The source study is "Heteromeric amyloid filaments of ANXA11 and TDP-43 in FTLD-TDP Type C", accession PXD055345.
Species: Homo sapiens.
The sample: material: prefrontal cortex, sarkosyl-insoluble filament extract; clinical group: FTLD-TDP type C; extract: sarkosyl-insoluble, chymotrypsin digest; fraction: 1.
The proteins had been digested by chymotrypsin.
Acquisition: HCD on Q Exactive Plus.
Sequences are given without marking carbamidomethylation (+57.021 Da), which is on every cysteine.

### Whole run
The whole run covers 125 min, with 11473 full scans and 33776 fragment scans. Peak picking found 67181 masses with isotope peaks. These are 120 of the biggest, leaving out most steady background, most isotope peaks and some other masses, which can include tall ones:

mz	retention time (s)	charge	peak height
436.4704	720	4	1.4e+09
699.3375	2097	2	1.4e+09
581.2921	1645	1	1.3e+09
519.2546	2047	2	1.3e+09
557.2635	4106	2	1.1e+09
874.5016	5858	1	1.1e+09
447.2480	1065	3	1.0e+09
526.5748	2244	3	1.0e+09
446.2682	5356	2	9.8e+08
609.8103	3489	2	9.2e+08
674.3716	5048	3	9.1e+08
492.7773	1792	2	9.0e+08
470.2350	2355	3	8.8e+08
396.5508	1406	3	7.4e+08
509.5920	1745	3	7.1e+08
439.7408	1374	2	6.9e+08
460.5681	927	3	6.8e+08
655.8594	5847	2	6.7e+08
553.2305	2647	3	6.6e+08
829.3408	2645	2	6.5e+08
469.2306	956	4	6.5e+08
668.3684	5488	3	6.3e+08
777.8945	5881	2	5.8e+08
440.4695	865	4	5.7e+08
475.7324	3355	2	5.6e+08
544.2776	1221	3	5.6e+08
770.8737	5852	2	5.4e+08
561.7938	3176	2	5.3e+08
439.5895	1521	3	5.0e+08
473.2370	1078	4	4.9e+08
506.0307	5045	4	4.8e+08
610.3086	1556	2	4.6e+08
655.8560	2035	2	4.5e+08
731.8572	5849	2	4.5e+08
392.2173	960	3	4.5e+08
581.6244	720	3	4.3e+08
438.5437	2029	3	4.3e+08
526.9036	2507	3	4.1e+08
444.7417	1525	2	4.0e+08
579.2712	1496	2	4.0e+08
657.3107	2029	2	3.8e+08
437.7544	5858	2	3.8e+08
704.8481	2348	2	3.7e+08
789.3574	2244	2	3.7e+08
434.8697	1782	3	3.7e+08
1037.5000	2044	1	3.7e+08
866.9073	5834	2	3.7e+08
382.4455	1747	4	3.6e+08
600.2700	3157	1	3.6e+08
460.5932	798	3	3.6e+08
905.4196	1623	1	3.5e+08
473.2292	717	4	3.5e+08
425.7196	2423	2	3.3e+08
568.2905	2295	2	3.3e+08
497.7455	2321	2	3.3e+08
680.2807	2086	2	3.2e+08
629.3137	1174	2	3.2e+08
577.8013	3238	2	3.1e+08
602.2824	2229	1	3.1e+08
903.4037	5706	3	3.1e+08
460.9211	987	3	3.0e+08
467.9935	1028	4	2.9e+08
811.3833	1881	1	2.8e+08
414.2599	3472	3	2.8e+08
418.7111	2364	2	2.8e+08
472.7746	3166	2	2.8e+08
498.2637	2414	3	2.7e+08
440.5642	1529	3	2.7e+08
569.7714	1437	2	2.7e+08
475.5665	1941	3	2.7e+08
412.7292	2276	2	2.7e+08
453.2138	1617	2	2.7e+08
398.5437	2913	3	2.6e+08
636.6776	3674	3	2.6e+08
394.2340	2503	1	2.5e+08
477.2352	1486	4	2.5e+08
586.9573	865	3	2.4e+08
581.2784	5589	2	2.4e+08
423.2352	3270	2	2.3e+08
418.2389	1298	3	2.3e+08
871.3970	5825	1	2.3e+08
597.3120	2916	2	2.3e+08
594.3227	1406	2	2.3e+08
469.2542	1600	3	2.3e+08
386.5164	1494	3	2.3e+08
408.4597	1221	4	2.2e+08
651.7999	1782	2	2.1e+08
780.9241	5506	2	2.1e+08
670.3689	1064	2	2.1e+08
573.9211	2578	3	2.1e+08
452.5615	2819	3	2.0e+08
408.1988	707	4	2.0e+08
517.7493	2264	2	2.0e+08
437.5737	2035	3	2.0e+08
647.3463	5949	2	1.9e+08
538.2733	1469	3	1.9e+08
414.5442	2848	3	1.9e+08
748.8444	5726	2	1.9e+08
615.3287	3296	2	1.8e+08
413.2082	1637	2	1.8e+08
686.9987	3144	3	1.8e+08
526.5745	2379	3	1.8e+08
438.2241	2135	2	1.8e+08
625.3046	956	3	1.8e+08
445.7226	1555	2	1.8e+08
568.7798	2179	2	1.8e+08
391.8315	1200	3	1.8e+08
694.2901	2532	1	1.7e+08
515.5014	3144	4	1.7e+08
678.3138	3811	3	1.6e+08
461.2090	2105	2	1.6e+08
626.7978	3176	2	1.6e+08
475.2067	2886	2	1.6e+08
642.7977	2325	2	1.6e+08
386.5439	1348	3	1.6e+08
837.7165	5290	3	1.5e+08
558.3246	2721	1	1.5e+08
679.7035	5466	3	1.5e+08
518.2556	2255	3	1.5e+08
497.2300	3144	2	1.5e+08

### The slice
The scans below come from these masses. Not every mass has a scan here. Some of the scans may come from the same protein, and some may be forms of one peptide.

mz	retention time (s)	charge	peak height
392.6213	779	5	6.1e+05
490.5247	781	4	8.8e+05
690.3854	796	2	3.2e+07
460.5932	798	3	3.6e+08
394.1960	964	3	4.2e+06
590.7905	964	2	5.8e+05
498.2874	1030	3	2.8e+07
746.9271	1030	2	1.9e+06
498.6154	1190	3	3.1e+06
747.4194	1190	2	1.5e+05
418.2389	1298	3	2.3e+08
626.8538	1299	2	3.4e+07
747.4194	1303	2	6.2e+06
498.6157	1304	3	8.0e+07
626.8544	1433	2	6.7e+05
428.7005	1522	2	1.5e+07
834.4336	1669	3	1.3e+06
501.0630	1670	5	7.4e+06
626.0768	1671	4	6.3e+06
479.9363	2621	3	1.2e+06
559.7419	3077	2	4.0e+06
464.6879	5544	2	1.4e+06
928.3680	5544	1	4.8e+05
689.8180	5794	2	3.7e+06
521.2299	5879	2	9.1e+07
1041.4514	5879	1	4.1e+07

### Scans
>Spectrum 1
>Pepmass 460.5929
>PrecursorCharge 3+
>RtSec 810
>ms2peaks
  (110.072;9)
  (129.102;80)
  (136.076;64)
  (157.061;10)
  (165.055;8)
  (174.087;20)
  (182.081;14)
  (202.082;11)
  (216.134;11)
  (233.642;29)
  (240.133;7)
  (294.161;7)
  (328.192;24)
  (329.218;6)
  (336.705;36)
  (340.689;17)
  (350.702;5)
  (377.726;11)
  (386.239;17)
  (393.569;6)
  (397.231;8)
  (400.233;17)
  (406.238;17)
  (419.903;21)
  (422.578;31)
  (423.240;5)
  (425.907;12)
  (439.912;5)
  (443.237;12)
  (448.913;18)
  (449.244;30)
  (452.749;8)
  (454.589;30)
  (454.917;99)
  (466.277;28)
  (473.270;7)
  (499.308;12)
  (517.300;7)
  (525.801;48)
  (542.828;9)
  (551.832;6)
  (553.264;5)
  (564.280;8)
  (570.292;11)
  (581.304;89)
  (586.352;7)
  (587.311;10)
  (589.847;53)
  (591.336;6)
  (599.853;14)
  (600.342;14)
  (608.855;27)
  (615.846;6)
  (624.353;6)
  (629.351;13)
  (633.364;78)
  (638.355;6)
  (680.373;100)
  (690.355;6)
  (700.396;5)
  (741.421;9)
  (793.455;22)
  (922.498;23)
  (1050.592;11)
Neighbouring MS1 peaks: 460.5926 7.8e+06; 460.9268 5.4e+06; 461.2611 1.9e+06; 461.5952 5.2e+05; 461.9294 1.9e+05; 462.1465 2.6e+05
Call: NSKKEIVDRKY
Confidence: firm, 99%
Source protein: Myelin-associated oligodendrocyte basic protein (MOBP, Q13875)
Matched peaks:
m/z 136.076: Imm-Y
m/z 174.087: a2
m/z 182.081: y1
m/z 202.082: b2
m/z 216.134: SK internal
m/z 233.642: y3^2+
m/z 294.161: b5^2+
m/z 340.689: y5^2+
m/z 350.702: b6^2+
m/z 386.239: KKE internal
m/z 393.569: y9^3+
m/z 397.231: y6^2+
m/z 400.233: b7^2+
m/z 422.578: y10^3+
m/z 452.749: y7-18^2+
m/z 454.589: p-18^3+
m/z 454.917: p-17^3+
m/z 466.277: y3
m/z 473.270: SKKE internal
m/z 525.801: y8^2+
m/z 564.280: y4-17
m/z 570.292: b5-17
m/z 581.304: y4
m/z 587.311: b5
m/z 589.847: y9^2+
m/z 591.336: b10-17^2+
m/z 599.853: b10^2+
m/z 624.353: y10-18^2+
m/z 633.364: y10^2+
m/z 680.373: y5
m/z 700.396: b6
m/z 793.455: y6
m/z 922.498: y7
m/z 1050.592: y8

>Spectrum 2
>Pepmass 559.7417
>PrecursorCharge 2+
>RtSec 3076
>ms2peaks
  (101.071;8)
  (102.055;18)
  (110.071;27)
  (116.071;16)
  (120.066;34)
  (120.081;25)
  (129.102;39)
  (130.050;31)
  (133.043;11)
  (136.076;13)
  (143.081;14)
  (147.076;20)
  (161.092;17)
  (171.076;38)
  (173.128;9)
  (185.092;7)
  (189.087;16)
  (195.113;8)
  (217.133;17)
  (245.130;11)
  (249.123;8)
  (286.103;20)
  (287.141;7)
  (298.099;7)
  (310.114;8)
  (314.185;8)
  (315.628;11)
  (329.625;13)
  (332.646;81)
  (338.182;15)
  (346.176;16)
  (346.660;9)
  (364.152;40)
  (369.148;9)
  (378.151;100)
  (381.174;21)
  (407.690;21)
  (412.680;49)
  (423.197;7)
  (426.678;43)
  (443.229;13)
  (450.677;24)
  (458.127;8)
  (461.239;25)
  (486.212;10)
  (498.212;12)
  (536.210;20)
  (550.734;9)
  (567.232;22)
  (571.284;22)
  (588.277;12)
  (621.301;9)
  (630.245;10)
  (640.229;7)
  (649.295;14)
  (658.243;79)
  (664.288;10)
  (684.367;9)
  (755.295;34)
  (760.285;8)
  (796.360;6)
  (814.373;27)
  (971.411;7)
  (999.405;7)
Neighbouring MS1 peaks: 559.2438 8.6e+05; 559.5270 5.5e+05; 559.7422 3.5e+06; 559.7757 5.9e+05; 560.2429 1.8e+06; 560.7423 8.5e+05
Call: SIHCCPPFT
Confidence: firm, 99%
Source protein: Myelin-associated oligodendrocyte basic protein (MOBP, Q13875)
Matched peaks:
m/z 102.055: y1-18
m/z 110.071: Imm-H
m/z 120.066: y1
m/z 120.081: Imm-F
m/z 133.043: Imm-C(cam)
m/z 173.128: a2
m/z 195.113: PP internal
m/z 217.133: PF-28 internal
m/z 245.130: PF internal
m/z 249.123: y2-18
m/z 298.099: HC internal
m/z 329.625: b5^2+
m/z 338.182: b3
m/z 346.176: y3-18
m/z 369.148: b6-18^2+
m/z 378.151: b6^2+
m/z 426.678: b7^2+
m/z 443.229: y4-18
m/z 450.677: y7-18^2+
m/z 458.127: HCC internal
m/z 461.239: y4
m/z 498.212: b4
m/z 550.734: p-18^2+
m/z 630.245: a5
m/z 640.229: b5-18
m/z 658.243: b5
m/z 755.295: b6

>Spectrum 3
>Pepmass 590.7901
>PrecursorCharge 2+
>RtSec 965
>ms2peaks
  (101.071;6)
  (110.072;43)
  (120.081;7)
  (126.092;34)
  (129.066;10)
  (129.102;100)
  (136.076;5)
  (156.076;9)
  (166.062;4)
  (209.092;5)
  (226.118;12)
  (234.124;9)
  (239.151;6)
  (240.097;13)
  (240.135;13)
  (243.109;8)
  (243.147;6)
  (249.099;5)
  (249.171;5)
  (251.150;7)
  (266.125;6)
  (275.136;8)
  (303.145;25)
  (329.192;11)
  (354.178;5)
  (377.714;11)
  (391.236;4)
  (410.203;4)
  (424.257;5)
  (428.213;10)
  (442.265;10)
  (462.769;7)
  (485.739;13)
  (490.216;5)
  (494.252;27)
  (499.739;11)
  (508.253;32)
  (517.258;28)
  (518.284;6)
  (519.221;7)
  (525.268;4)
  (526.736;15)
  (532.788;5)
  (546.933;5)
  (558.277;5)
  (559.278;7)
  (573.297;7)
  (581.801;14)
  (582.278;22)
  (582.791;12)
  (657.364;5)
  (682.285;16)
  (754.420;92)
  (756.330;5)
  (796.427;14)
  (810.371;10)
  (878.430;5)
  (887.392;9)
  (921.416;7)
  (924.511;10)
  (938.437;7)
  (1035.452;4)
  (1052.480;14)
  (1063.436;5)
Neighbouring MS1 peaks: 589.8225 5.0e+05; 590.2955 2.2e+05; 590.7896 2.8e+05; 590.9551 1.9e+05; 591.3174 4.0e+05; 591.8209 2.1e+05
Call: KNQKYSEHF
Confidence: firm, 99%
Source protein: Myelin-associated oligodendrocyte basic protein (MOBP, Q13875)
Matched peaks:
m/z 101.071: Imm-Q
m/z 110.072: Imm-H
m/z 120.081: Imm-F
m/z 136.076: Imm-Y
m/z 226.118: b2-17
m/z 243.147: b2
m/z 303.145: y2
m/z 354.178: b3-17
m/z 499.739: b8-17^2+
m/z 508.253: b8^2+
m/z 519.221: y4
m/z 526.736: y8^2+
m/z 582.278: p-17^2+
m/z 682.285: y5
m/z 810.371: y6
m/z 878.430: b7
m/z 921.416: y7-17
m/z 938.437: y7
m/z 1035.452: y8-17
m/z 1052.480: y8

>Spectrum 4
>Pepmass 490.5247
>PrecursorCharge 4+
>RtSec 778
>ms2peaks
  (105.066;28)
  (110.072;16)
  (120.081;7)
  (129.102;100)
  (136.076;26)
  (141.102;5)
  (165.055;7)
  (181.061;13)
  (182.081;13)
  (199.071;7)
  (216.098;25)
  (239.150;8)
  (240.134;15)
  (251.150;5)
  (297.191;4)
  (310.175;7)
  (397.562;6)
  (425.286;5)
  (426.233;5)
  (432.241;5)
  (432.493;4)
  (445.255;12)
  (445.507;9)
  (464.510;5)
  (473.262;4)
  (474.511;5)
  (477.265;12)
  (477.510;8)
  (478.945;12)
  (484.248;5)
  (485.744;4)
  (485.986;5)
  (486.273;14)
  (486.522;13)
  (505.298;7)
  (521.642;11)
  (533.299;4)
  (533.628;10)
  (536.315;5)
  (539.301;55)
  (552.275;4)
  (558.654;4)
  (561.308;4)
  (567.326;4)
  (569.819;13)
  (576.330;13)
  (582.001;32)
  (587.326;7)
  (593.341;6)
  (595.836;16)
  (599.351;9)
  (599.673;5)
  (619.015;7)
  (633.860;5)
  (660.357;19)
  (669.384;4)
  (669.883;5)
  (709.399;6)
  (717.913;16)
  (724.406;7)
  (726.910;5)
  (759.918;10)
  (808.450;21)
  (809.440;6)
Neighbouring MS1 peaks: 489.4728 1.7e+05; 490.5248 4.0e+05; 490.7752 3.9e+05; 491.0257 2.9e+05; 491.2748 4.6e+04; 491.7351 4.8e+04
Call: SQKPAKEGPRLSKNQKY
Confidence: firm, 99%
Source protein: Myelin-associated oligodendrocyte basic protein (MOBP, Q13875)
Matched peaks:
m/z 136.076: Imm-Y
m/z 182.081: y1
m/z 199.071: b2-17
m/z 216.098: b2
m/z 297.191: KPA internal
m/z 310.175: y2
m/z 397.562: y10^3+
m/z 425.286: KPAK internal
m/z 426.233: PAKE internal
m/z 432.241: y7-17^2+
m/z 486.273: p-17^4+
m/z 486.522: p-17^4+ isotope
m/z 539.301: y14^3+
m/z 552.275: y4
m/z 567.326: y9^2+
m/z 582.001: y15^3+
m/z 587.326: y10-17^2+
m/z 593.341: b16^3+
m/z 595.836: y10^2+
m/z 660.357: y11^2+
m/z 724.406: y12^2+
m/z 759.918: y13^2+
m/z 808.450: y14^2+

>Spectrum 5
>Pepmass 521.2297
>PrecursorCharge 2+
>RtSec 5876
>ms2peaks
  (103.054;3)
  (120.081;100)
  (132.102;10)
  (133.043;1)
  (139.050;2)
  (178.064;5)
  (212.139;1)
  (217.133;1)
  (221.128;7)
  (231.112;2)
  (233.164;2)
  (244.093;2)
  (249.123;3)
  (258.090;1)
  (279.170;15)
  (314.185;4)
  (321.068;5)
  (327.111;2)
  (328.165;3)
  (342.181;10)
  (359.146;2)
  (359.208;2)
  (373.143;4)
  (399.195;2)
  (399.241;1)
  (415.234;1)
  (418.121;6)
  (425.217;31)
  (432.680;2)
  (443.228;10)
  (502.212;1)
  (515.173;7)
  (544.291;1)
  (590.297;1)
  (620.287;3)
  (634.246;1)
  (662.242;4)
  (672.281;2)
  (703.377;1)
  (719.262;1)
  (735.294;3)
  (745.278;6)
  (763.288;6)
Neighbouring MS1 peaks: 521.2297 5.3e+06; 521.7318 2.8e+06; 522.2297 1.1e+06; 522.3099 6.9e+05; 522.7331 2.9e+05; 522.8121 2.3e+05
Call: CCPPFTFL
Confidence: firm, 99%
Source protein: Myelin-associated oligodendrocyte basic protein (MOBP, Q13875)
Matched peaks:
m/z 120.081: Imm-F
m/z 132.102: y1
m/z 133.043: a1
m/z 221.128: FT-28 internal
m/z 231.112: FT-18 internal
m/z 249.123: FT internal
m/z 258.090: CP internal
m/z 279.170: y2
m/z 321.068: b2
m/z 342.181: PPF internal
m/z 418.121: b3
m/z 443.228: PPFT internal
m/z 502.212: CPPF internal
m/z 515.173: b4
m/z 590.297: PPFTF internal
m/z 634.246: a5
m/z 662.242: b5
m/z 703.377: y6-18
m/z 735.294: a6
m/z 745.278: b6-18
m/z 763.288: b6

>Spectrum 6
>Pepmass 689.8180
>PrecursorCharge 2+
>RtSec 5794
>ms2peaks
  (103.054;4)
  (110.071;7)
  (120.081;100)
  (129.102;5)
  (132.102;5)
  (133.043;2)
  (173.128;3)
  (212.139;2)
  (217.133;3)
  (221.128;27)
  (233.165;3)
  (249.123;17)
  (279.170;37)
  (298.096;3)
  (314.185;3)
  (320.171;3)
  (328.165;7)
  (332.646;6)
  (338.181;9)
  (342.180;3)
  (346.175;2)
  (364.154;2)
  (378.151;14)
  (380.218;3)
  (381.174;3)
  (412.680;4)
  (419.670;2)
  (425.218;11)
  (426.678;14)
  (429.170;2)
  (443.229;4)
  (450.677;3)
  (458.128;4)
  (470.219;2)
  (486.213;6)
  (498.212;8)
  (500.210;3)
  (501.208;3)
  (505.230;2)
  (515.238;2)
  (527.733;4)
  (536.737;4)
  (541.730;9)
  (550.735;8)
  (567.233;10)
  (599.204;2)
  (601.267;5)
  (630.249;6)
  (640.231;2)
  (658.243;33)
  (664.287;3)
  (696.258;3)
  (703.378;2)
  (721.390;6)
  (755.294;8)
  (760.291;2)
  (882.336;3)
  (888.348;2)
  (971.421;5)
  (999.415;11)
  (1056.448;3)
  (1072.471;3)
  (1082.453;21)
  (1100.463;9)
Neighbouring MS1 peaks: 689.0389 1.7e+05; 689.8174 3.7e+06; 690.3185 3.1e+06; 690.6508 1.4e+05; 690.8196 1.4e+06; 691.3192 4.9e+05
Against scan 2, this peptide measures about 260.15 Da heavier. Shared peaks include scan 2's b3, b4, b5, b6, b6^2+ and b7^2+. Moved by the same mass: scan 2's y1 to 380.218 (y3 here), y4 to 721.390 (y6 here).
Call: SIHCCPPFTFL
Confidence: firm, 99%
Source protein: Myelin-associated oligodendrocyte basic protein (MOBP, Q13875)
Matched peaks:
m/z 110.071: Imm-H
m/z 120.081: Imm-F
m/z 132.102: y1
m/z 133.043: Imm-C(cam)
m/z 173.128: a2
m/z 221.128: FT-28 internal
m/z 249.123: FT internal
m/z 279.170: y2
m/z 298.096: HC internal
m/z 320.171: b3-18
m/z 328.165: PFT-18 internal
m/z 338.181: b3
m/z 342.180: PPF internal
m/z 346.175: PFT internal
m/z 378.151: b6^2+
m/z 380.218: y3
m/z 426.678: b7^2+
m/z 443.229: PPFT internal
m/z 458.128: HCC internal
m/z 470.219: a4
m/z 498.212: b4
m/z 500.210: b8^2+
m/z 541.730: b9-18^2+
m/z 550.735: b9^2+
m/z 630.249: a5
m/z 640.231: b5-18
m/z 658.243: b5
m/z 703.378: y6-18
m/z 721.390: y6
m/z 755.294: b6
m/z 971.421: a8
m/z 999.415: b8
m/z 1072.471: a9
m/z 1082.453: b9-18
m/z 1100.463: b9

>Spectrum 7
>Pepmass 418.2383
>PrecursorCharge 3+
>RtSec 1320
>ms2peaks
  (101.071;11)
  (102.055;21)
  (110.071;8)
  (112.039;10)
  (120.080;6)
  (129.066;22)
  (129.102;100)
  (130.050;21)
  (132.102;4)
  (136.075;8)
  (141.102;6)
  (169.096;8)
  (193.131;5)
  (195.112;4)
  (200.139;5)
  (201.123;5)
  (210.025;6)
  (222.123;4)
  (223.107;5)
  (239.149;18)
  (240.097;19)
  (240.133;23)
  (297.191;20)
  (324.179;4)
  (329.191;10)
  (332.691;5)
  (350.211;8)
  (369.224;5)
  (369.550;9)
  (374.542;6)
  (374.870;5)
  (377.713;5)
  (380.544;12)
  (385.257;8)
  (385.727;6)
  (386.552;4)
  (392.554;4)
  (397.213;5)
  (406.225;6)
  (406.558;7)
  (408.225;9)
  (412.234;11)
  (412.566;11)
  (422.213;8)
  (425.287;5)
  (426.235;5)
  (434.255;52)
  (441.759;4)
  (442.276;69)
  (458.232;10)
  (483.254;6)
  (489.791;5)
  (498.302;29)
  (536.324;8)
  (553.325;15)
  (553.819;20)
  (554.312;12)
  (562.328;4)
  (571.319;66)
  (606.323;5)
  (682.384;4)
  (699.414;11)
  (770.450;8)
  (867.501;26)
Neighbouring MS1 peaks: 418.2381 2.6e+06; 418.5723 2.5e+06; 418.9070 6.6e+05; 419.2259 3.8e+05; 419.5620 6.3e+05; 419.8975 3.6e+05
Call: [Acetyl]-SQKPAKEGPRL
Confidence: firm, 99%
Source protein: Myelin-associated oligodendrocyte basic protein (MOBP, Q13875)
Matched peaks:
m/z 101.071: Imm-Q
m/z 102.055: a1
m/z 130.050: b1
m/z 132.102: y1
m/z 141.102: PA-28 internal
m/z 169.096: PA internal
m/z 193.131: y3^2+
m/z 200.139: AK internal
m/z 240.097: b2-18
m/z 297.191: KPA internal
m/z 332.691: b6-18^2+
m/z 350.211: y6^2+
m/z 385.257: y3
m/z 385.727: y7^2+
m/z 397.213: b7-18^2+
m/z 412.234: p-18^3+
m/z 412.566: p-17^3+
m/z 425.287: KPAK internal
m/z 426.235: PAKE internal
m/z 434.255: y8^2+
m/z 442.276: y4
m/z 483.254: b4
m/z 489.791: y9-17^2+
m/z 498.302: y9^2+
m/z 553.325: y10-18^2+
m/z 553.819: y10-17^2+
m/z 562.328: y10^2+
m/z 571.319: y5
m/z 682.384: b6
m/z 699.414: y6
m/z 770.450: y7
m/z 867.501: y8

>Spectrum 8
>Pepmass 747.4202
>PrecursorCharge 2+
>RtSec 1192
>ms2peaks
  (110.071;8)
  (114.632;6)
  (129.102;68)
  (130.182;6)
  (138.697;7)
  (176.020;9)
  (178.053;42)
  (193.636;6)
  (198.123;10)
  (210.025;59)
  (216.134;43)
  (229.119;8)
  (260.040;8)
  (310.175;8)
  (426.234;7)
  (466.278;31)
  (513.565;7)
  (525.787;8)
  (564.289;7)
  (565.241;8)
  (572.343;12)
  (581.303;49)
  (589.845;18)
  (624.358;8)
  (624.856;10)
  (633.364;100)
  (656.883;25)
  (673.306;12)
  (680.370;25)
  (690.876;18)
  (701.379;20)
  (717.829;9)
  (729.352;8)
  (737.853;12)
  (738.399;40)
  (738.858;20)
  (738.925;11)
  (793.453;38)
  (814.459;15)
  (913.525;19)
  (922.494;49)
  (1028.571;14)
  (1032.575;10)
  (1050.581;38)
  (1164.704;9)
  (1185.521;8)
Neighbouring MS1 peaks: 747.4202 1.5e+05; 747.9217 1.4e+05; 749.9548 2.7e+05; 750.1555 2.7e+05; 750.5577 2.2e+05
Relative to scan 1, the neutral mass is about 114.07 Da heavier. The peaks in common include scan 1's y3, y4, y5, y6, y7, y8, y9^2+ and y10^2+. Moved by the same mass, divided by the ion's charge: that scan's b5 to 701.379 (b6 here), b6 to 814.459 (b7 here), b10^2+ to 656.883 (b11^2+ here).
Call: LN[Deamidated]SKKEIVDRKY
Confidence: firm, 99%
Source protein: Myelin-associated oligodendrocyte basic protein (MOBP, Q13875)
Matched peaks:
m/z 198.123: SK-18 internal
m/z 216.134: SK internal
m/z 229.119: b2
m/z 310.175: y2
m/z 426.234: b4-18
m/z 466.278: y3
m/z 572.343: b5
m/z 581.303: y4
m/z 589.845: y9^2+
m/z 624.358: y10-18^2+
m/z 624.856: y10-17^2+
m/z 633.364: y10^2+
m/z 656.883: b11^2+
m/z 680.370: y5
m/z 690.876: y11^2+
m/z 701.379: b6
m/z 793.453: y6
m/z 814.459: b7
m/z 913.525: b8
m/z 922.494: y7
m/z 1028.571: b9
m/z 1032.575: y8-18
m/z 1050.581: y8

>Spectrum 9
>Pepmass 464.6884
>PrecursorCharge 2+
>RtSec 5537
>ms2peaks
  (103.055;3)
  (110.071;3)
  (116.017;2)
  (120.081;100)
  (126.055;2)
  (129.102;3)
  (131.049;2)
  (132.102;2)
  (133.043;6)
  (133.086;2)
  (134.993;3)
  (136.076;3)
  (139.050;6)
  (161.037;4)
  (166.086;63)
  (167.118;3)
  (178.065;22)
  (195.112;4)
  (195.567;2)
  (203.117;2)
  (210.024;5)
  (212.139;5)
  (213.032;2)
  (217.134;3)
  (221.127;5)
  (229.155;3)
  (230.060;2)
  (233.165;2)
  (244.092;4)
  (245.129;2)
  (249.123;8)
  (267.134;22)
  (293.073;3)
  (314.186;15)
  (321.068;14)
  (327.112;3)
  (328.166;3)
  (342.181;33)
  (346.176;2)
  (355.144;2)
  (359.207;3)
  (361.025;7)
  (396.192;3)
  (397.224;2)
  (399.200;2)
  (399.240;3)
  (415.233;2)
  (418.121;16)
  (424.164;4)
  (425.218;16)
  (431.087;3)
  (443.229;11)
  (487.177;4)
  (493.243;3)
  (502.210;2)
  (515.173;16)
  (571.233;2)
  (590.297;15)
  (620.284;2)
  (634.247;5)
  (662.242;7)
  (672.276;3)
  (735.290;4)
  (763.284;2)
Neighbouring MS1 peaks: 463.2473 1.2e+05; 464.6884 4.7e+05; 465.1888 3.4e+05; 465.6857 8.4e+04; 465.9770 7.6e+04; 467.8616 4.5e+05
Against scan 5, the neutral mass is about 113.08 Da lighter. Shared peaks include that scan's b2, b3, b4, b5 and b6. Shifted by that mass: scan 5's y2 to 166.086 (y1 here).
Call: CCPPFTF
Confidence: firm, 99%
Source protein: Myelin-associated oligodendrocyte basic protein (MOBP, Q13875)
Matched peaks:
m/z 120.081: Imm-F
m/z 133.043: a1
m/z 166.086: y1
m/z 167.118: PP-28 internal
m/z 195.112: PP internal
m/z 217.134: PF-28 internal
m/z 245.129: PF internal
m/z 249.123: y2-18
m/z 267.134: y2
m/z 293.073: a2
m/z 321.068: b2
m/z 328.166: PFT-18 internal
m/z 342.181: PPF internal
m/z 346.176: PFT internal
m/z 355.144: CPP internal
m/z 396.192: y3-18
m/z 418.121: b3
m/z 443.229: PPFT internal
m/z 487.177: a4
m/z 493.243: y4-18
m/z 502.210: CPPF internal
m/z 515.173: b4
m/z 590.297: y5-18
m/z 634.247: a5
m/z 662.242: b5
m/z 735.290: a6
m/z 763.284: b6

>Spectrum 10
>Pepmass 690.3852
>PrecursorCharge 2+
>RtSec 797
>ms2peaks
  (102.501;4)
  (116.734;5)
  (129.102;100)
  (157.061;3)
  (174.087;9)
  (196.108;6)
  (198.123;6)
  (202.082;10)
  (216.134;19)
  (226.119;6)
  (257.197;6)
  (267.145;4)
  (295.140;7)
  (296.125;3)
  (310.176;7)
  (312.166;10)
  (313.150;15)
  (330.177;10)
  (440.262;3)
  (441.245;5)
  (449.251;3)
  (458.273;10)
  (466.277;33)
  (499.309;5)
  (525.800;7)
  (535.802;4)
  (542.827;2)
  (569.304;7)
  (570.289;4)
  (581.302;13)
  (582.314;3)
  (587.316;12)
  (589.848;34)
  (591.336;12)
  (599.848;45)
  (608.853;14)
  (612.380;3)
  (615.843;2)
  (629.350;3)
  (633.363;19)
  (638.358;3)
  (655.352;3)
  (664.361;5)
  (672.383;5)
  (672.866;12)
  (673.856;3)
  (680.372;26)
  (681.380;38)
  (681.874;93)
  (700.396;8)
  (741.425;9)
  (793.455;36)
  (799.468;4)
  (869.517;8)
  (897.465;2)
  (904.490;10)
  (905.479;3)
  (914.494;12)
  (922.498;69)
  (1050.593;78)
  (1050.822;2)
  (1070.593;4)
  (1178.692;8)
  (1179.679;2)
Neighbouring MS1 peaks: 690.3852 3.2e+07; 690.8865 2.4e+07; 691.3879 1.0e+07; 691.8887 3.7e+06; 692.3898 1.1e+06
The same neutral mass as scan 1, in a different charge state and at about the same time. The peaks in common include that scan's y4, y5, y6, y7, y8, y8^2+, y9^2+ and y10^2+.
Call: NSKKEIVDRKY
Confidence: firm, 99%
Source protein: Myelin-associated oligodendrocyte basic protein (MOBP, Q13875)
Matched peaks:
m/z 174.087: a2
m/z 198.123: SK-18 internal
m/z 202.082: b2
m/z 216.134: SK internal
m/z 257.197: KK internal
m/z 310.176: y2
m/z 312.166: b3-18
m/z 313.150: b3-17
m/z 330.177: b3
m/z 440.262: b4-18
m/z 441.245: b4-17
m/z 449.251: y3-17
m/z 458.273: b4
m/z 466.277: y3
m/z 525.800: y8^2+
m/z 535.802: b9^2+
m/z 569.304: b5-18
m/z 570.289: b5-17
m/z 581.302: y4
m/z 587.316: b5
m/z 589.848: y9^2+
m/z 591.336: b10-17^2+
m/z 599.848: b10^2+
m/z 633.363: y10^2+
m/z 680.372: y5
m/z 681.380: p-18^2+
m/z 681.874: p-17^2+
m/z 700.396: b6
m/z 793.455: y6
m/z 799.468: b7
m/z 897.465: b8-17
m/z 904.490: y7-18
m/z 905.479: y7-17
m/z 914.494: b8
m/z 922.498: y7
m/z 1050.593: y8
m/z 1070.593: b9
m/z 1178.692: y9

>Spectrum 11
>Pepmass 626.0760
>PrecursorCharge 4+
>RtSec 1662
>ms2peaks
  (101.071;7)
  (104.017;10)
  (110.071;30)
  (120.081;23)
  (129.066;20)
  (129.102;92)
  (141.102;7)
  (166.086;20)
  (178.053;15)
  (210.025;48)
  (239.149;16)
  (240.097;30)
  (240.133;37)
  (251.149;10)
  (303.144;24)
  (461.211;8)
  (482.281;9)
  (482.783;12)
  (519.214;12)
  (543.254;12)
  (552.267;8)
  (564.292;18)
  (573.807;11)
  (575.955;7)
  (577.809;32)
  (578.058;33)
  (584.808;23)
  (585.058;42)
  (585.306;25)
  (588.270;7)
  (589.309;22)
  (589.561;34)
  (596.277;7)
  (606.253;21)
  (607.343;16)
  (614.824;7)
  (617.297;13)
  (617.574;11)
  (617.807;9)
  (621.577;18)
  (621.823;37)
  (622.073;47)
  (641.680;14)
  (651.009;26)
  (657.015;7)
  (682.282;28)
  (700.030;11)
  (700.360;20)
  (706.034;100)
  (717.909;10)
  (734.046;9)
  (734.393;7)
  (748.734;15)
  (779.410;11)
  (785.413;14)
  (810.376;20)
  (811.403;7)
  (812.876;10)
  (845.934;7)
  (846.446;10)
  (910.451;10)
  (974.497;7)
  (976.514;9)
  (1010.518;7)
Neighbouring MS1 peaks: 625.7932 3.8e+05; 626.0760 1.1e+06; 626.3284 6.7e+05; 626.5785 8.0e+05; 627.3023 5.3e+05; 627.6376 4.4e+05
Compared with scan 3, the neutral mass is about 1320.71 Da heavier. The peaks in common include that scan's y2, y4, y5 and y6.
Call: [Acetyl]-SQKPAKEGPRLSKNQKYSEHF
Confidence: firm, 99%
Source protein: Myelin-associated oligodendrocyte basic protein (MOBP, Q13875)
Matched peaks:
m/z 101.071: Imm-Q
m/z 110.071: Imm-H
m/z 120.081: Imm-F
m/z 166.086: y1
m/z 240.097: b2-18
m/z 303.144: y2
m/z 461.211: y7-17^2+
m/z 519.214: y4
m/z 564.292: y14^3+
m/z 607.343: b16^3+
m/z 621.577: p-18^4+
m/z 621.823: p-17^4+
m/z 622.073: p-17^4+ isotope
m/z 682.282: y5
m/z 706.034: y18^3+
m/z 748.734: y19^3+
m/z 779.410: b20^3+
m/z 810.376: y6
m/z 845.934: y14^2+
m/z 910.451: y15^2+
m/z 974.497: y16^2+

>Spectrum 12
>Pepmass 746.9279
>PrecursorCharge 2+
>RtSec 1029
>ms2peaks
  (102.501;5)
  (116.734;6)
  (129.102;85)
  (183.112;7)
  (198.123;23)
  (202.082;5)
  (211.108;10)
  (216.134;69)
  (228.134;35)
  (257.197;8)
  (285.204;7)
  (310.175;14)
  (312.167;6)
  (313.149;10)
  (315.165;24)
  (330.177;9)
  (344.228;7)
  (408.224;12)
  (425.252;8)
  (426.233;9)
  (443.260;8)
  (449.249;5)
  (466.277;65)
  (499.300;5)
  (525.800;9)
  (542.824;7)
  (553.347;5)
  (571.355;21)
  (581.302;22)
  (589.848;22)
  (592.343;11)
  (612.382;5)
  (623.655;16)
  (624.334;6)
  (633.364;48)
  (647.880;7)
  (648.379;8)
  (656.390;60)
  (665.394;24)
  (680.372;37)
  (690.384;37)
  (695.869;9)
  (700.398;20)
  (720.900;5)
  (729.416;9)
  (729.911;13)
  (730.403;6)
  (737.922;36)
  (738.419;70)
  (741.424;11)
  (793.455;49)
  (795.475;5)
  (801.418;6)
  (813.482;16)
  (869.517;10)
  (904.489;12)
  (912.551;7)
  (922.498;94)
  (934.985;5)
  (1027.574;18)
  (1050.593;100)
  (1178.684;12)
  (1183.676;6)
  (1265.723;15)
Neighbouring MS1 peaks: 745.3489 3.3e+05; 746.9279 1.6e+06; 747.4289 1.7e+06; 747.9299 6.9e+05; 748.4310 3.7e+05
Relative to scan 8, this peptide measures about 0.98 Da lighter. The peaks in common include scan 8's y3, y4, y5, y6, y7, y8, y9^2+ and y10^2+. Moved by the same mass: scan 8's b2 to 228.134, b5 to 571.355, b6 to 700.398, b7 to 813.482, b8 to 912.551.
Call: LNSKKEIVDRKY
Confidence: firm, 99%
Source protein: Myelin-associated oligodendrocyte basic protein (MOBP, Q13875)
Matched peaks:
m/z 198.123: SK-18 internal
m/z 202.082: NS internal
m/z 211.108: b2-17
m/z 216.134: SK internal
m/z 228.134: b2
m/z 257.197: KK internal
m/z 285.204: RK internal
m/z 310.175: y2
m/z 312.167: NSK-18 internal
m/z 315.165: b3
m/z 330.177: NSK internal
m/z 344.228: SKK internal
m/z 425.252: b4-18
m/z 426.233: b4-17
m/z 443.260: b4
m/z 449.249: y3-17
m/z 466.277: y3
m/z 499.300: VDRK internal
m/z 525.800: y8^2+
m/z 553.347: b5-18
m/z 571.355: b5
m/z 581.302: y4
m/z 589.848: y9^2+
m/z 592.343: b10^2+
m/z 633.364: y10^2+
m/z 647.880: b11-17^2+
m/z 648.379: b11-17^2+ isotope
m/z 656.390: b11^2+
m/z 680.372: y5
m/z 690.384: y11^2+
m/z 700.398: b6
m/z 737.922: p-18^2+
m/z 738.419: p-17^2+
m/z 793.455: y6
m/z 795.475: b7-18
m/z 813.482: b7
m/z 904.489: y7-18
m/z 912.551: b8
m/z 922.498: y7
m/z 1027.574: b9
m/z 1050.593: y8
m/z 1178.684: y9
m/z 1183.676: b10
m/z 1265.723: y10

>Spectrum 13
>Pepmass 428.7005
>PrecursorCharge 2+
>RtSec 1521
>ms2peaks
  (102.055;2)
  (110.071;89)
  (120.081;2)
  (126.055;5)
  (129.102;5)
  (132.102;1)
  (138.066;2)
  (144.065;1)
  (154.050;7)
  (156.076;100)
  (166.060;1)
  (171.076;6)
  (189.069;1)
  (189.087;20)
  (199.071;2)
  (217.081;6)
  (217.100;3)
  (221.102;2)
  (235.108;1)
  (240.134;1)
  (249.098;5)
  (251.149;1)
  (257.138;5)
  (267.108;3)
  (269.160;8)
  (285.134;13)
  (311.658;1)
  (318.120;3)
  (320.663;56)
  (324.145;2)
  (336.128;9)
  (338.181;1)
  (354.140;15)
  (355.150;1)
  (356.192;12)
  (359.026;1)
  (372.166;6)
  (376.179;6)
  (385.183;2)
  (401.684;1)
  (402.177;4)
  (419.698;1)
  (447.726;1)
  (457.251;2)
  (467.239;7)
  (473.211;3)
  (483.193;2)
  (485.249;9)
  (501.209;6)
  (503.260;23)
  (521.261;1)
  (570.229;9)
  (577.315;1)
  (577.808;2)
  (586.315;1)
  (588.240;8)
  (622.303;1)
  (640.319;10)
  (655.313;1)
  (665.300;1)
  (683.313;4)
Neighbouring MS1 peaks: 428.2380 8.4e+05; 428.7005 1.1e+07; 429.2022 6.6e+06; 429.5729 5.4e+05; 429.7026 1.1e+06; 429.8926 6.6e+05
Call: SEHFSIH
Confidence: firm, 99%
Source protein: Myelin-associated oligodendrocyte basic protein (MOBP, Q13875)
Matched peaks:
m/z 102.055: Imm-E
m/z 110.071: Imm-H
m/z 120.081: Imm-F
m/z 138.066: y1-18
m/z 156.076: y1
m/z 189.087: a2
m/z 199.071: b2-18
m/z 217.081: b2
m/z 235.108: FS internal
m/z 249.098: EH-18 internal
m/z 251.149: y2-18
m/z 257.138: HF-28 internal
m/z 267.108: EH internal
m/z 269.160: y2
m/z 285.134: HF internal
m/z 311.658: y5-18^2+
m/z 320.663: y5^2+
m/z 336.128: b3-18
m/z 338.181: y3-18
m/z 354.140: b3
m/z 356.192: y3
m/z 372.166: HFS internal
m/z 376.179: y6-18^2+
m/z 385.183: y6^2+
m/z 419.698: p-18^2+
m/z 473.211: a4
m/z 483.193: b4-18
m/z 485.249: y4-18
m/z 501.209: b4
m/z 503.260: y4
m/z 570.229: b5-18
m/z 588.240: b5
m/z 622.303: y5-18
m/z 640.319: y5
m/z 683.313: b6-18

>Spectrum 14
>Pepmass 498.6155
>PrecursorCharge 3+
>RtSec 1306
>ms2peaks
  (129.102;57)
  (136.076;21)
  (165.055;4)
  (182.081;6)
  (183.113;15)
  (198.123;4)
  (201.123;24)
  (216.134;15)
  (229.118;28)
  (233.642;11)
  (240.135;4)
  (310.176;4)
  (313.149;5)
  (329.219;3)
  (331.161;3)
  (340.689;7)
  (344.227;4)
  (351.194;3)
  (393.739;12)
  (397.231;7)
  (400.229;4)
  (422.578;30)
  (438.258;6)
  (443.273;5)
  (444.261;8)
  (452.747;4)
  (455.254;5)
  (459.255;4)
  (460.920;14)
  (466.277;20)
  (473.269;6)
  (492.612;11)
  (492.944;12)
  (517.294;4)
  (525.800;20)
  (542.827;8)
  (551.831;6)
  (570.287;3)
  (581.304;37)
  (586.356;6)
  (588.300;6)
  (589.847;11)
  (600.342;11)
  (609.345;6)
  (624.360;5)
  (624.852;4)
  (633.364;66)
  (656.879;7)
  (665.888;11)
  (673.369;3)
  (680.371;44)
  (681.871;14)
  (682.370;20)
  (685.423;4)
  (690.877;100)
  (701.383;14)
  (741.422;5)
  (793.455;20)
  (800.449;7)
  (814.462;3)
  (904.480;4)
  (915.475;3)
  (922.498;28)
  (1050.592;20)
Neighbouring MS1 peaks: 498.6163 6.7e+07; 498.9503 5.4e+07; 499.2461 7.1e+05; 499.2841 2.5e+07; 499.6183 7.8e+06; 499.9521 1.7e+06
Same neutral mass as scan 8, in a different charge state, but 2 min later. The peaks in common include that scan's y4, y5, y6, y7, y8, y9^2+, y10^2+ and y11^2+.
Call: LN[Deamidated]SKKEIVDRKY
Confidence: firm, 99%
Source protein: Myelin-associated oligodendrocyte basic protein (MOBP, Q13875)
Matched peaks:
m/z 136.076: Imm-Y
m/z 182.081: y1
m/z 198.123: SK-18 internal
m/z 201.123: a2
m/z 216.134: SK internal
m/z 229.118: b2
m/z 233.642: y3^2+
m/z 310.176: y2
m/z 313.149: N[Deamidated]SK-18 internal
m/z 331.161: N[Deamidated]SK internal
m/z 340.689: y5^2+
m/z 344.227: SKK internal
m/z 351.194: b6^2+
m/z 397.231: y6^2+
m/z 400.229: DRK internal
m/z 422.578: y10^3+
m/z 452.747: y7-18^2+
m/z 459.255: N[Deamidated]SKK internal
m/z 460.920: y11^3+
m/z 466.277: y3
m/z 473.269: SKKE internal
m/z 492.612: p-18^3+
m/z 492.944: p-17^3+
m/z 525.800: y8^2+
m/z 581.304: y4
m/z 589.847: y9^2+
m/z 624.360: y10-18^2+
m/z 624.852: y10-17^2+
m/z 633.364: y10^2+
m/z 656.879: b11^2+
m/z 680.371: y5
m/z 681.871: y11-18^2+
m/z 682.370: y11-17^2+
m/z 690.877: y11^2+
m/z 701.383: b6
m/z 793.455: y6
m/z 814.462: b7
m/z 904.480: y7-18
m/z 922.498: y7
m/z 1050.592: y8

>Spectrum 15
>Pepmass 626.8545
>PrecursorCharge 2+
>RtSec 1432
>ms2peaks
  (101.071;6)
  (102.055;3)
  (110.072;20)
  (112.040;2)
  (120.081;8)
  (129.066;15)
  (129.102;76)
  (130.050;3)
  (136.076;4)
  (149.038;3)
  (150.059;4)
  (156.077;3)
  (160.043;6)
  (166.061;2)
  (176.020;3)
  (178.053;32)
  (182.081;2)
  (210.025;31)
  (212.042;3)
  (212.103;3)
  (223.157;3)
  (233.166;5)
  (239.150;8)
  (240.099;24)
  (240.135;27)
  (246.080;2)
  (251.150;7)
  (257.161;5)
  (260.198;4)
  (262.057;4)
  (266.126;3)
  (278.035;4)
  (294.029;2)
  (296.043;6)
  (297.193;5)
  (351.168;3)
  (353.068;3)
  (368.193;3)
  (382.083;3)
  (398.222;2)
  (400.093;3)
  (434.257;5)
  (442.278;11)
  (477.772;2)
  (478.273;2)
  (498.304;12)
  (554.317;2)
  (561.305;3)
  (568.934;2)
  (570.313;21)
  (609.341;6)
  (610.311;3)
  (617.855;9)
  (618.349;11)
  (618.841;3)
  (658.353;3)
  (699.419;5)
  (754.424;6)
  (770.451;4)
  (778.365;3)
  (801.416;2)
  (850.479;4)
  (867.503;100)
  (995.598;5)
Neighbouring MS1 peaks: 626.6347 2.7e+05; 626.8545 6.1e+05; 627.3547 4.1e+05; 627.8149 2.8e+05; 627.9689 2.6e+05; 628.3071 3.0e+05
The same neutral mass as scan 7, at another charge, but 2 min later. Shared peaks include that scan's b1, y4, y6, y7, y8, y8^2+ and y9^2+.
Call: [Acetyl]-SQKPAKEGPRL
Confidence: firm, 99%
Source protein: Myelin-associated oligodendrocyte basic protein (MOBP, Q13875)
Matched peaks:
m/z 101.071: Imm-Q
m/z 102.055: a1
m/z 130.050: b1
m/z 240.099: b2-18
m/z 297.193: KPA internal
m/z 368.193: b3-18
m/z 434.257: y8^2+
m/z 442.278: y4
m/z 498.304: y9^2+
m/z 561.305: b10^2+
m/z 617.855: p-18^2+
m/z 618.349: p-17^2+
m/z 699.419: y6
m/z 770.451: y7
m/z 850.479: y8-17
m/z 867.503: y8
m/z 995.598: y9

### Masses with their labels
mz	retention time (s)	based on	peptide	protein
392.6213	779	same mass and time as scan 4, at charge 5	SQKPAKEGPRLSKNQKY	MOBP
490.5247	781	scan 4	SQKPAKEGPRLSKNQKY	MOBP
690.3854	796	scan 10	NSKKEIVDRKY	MOBP
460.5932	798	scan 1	NSKKEIVDRKY	MOBP
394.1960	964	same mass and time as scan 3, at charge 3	KNQKYSEHF	MOBP
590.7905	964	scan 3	KNQKYSEHF	MOBP
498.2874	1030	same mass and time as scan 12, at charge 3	LNSKKEIVDRKY	MOBP
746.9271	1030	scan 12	LNSKKEIVDRKY	MOBP
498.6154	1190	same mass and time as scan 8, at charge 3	LN[Deamidated]SKKEIVDRKY	MOBP
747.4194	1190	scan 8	LN[Deamidated]SKKEIVDRKY	MOBP
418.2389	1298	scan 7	[Acetyl]-SQKPAKEGPRL	MOBP
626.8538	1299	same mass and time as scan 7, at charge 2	[Acetyl]-SQKPAKEGPRL	MOBP
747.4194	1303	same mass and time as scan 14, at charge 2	LN[Deamidated]SKKEIVDRKY	MOBP
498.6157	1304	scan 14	LN[Deamidated]SKKEIVDRKY	MOBP
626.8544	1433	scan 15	[Acetyl]-SQKPAKEGPRL	MOBP
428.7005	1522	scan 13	SEHFSIH	MOBP
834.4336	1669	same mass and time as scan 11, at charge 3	[Acetyl]-SQKPAKEGPRLSKNQKYSEHF	MOBP
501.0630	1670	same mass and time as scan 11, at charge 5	[Acetyl]-SQKPAKEGPRLSKNQKYSEHF	MOBP
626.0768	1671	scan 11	[Acetyl]-SQKPAKEGPRLSKNQKYSEHF	MOBP
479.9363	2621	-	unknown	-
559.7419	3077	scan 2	SIHCCPPFT	MOBP
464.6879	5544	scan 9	CCPPFTF	MOBP
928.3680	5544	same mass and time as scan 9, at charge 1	CCPPFTF	MOBP
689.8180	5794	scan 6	SIHCCPPFTFL	MOBP
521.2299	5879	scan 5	CCPPFTFL	MOBP
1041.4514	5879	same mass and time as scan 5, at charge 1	CCPPFTFL	MOBP

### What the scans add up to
- Scans 1, 2, 3, 4, 5, 6, 7, 8, 9, 10, 11, 12, 13, 14 and 15: 11 peptides of Myelin-associated oligodendrocyte basic protein (MOBP, Q13875). These scans cover residues 2-44 of its 183 residues.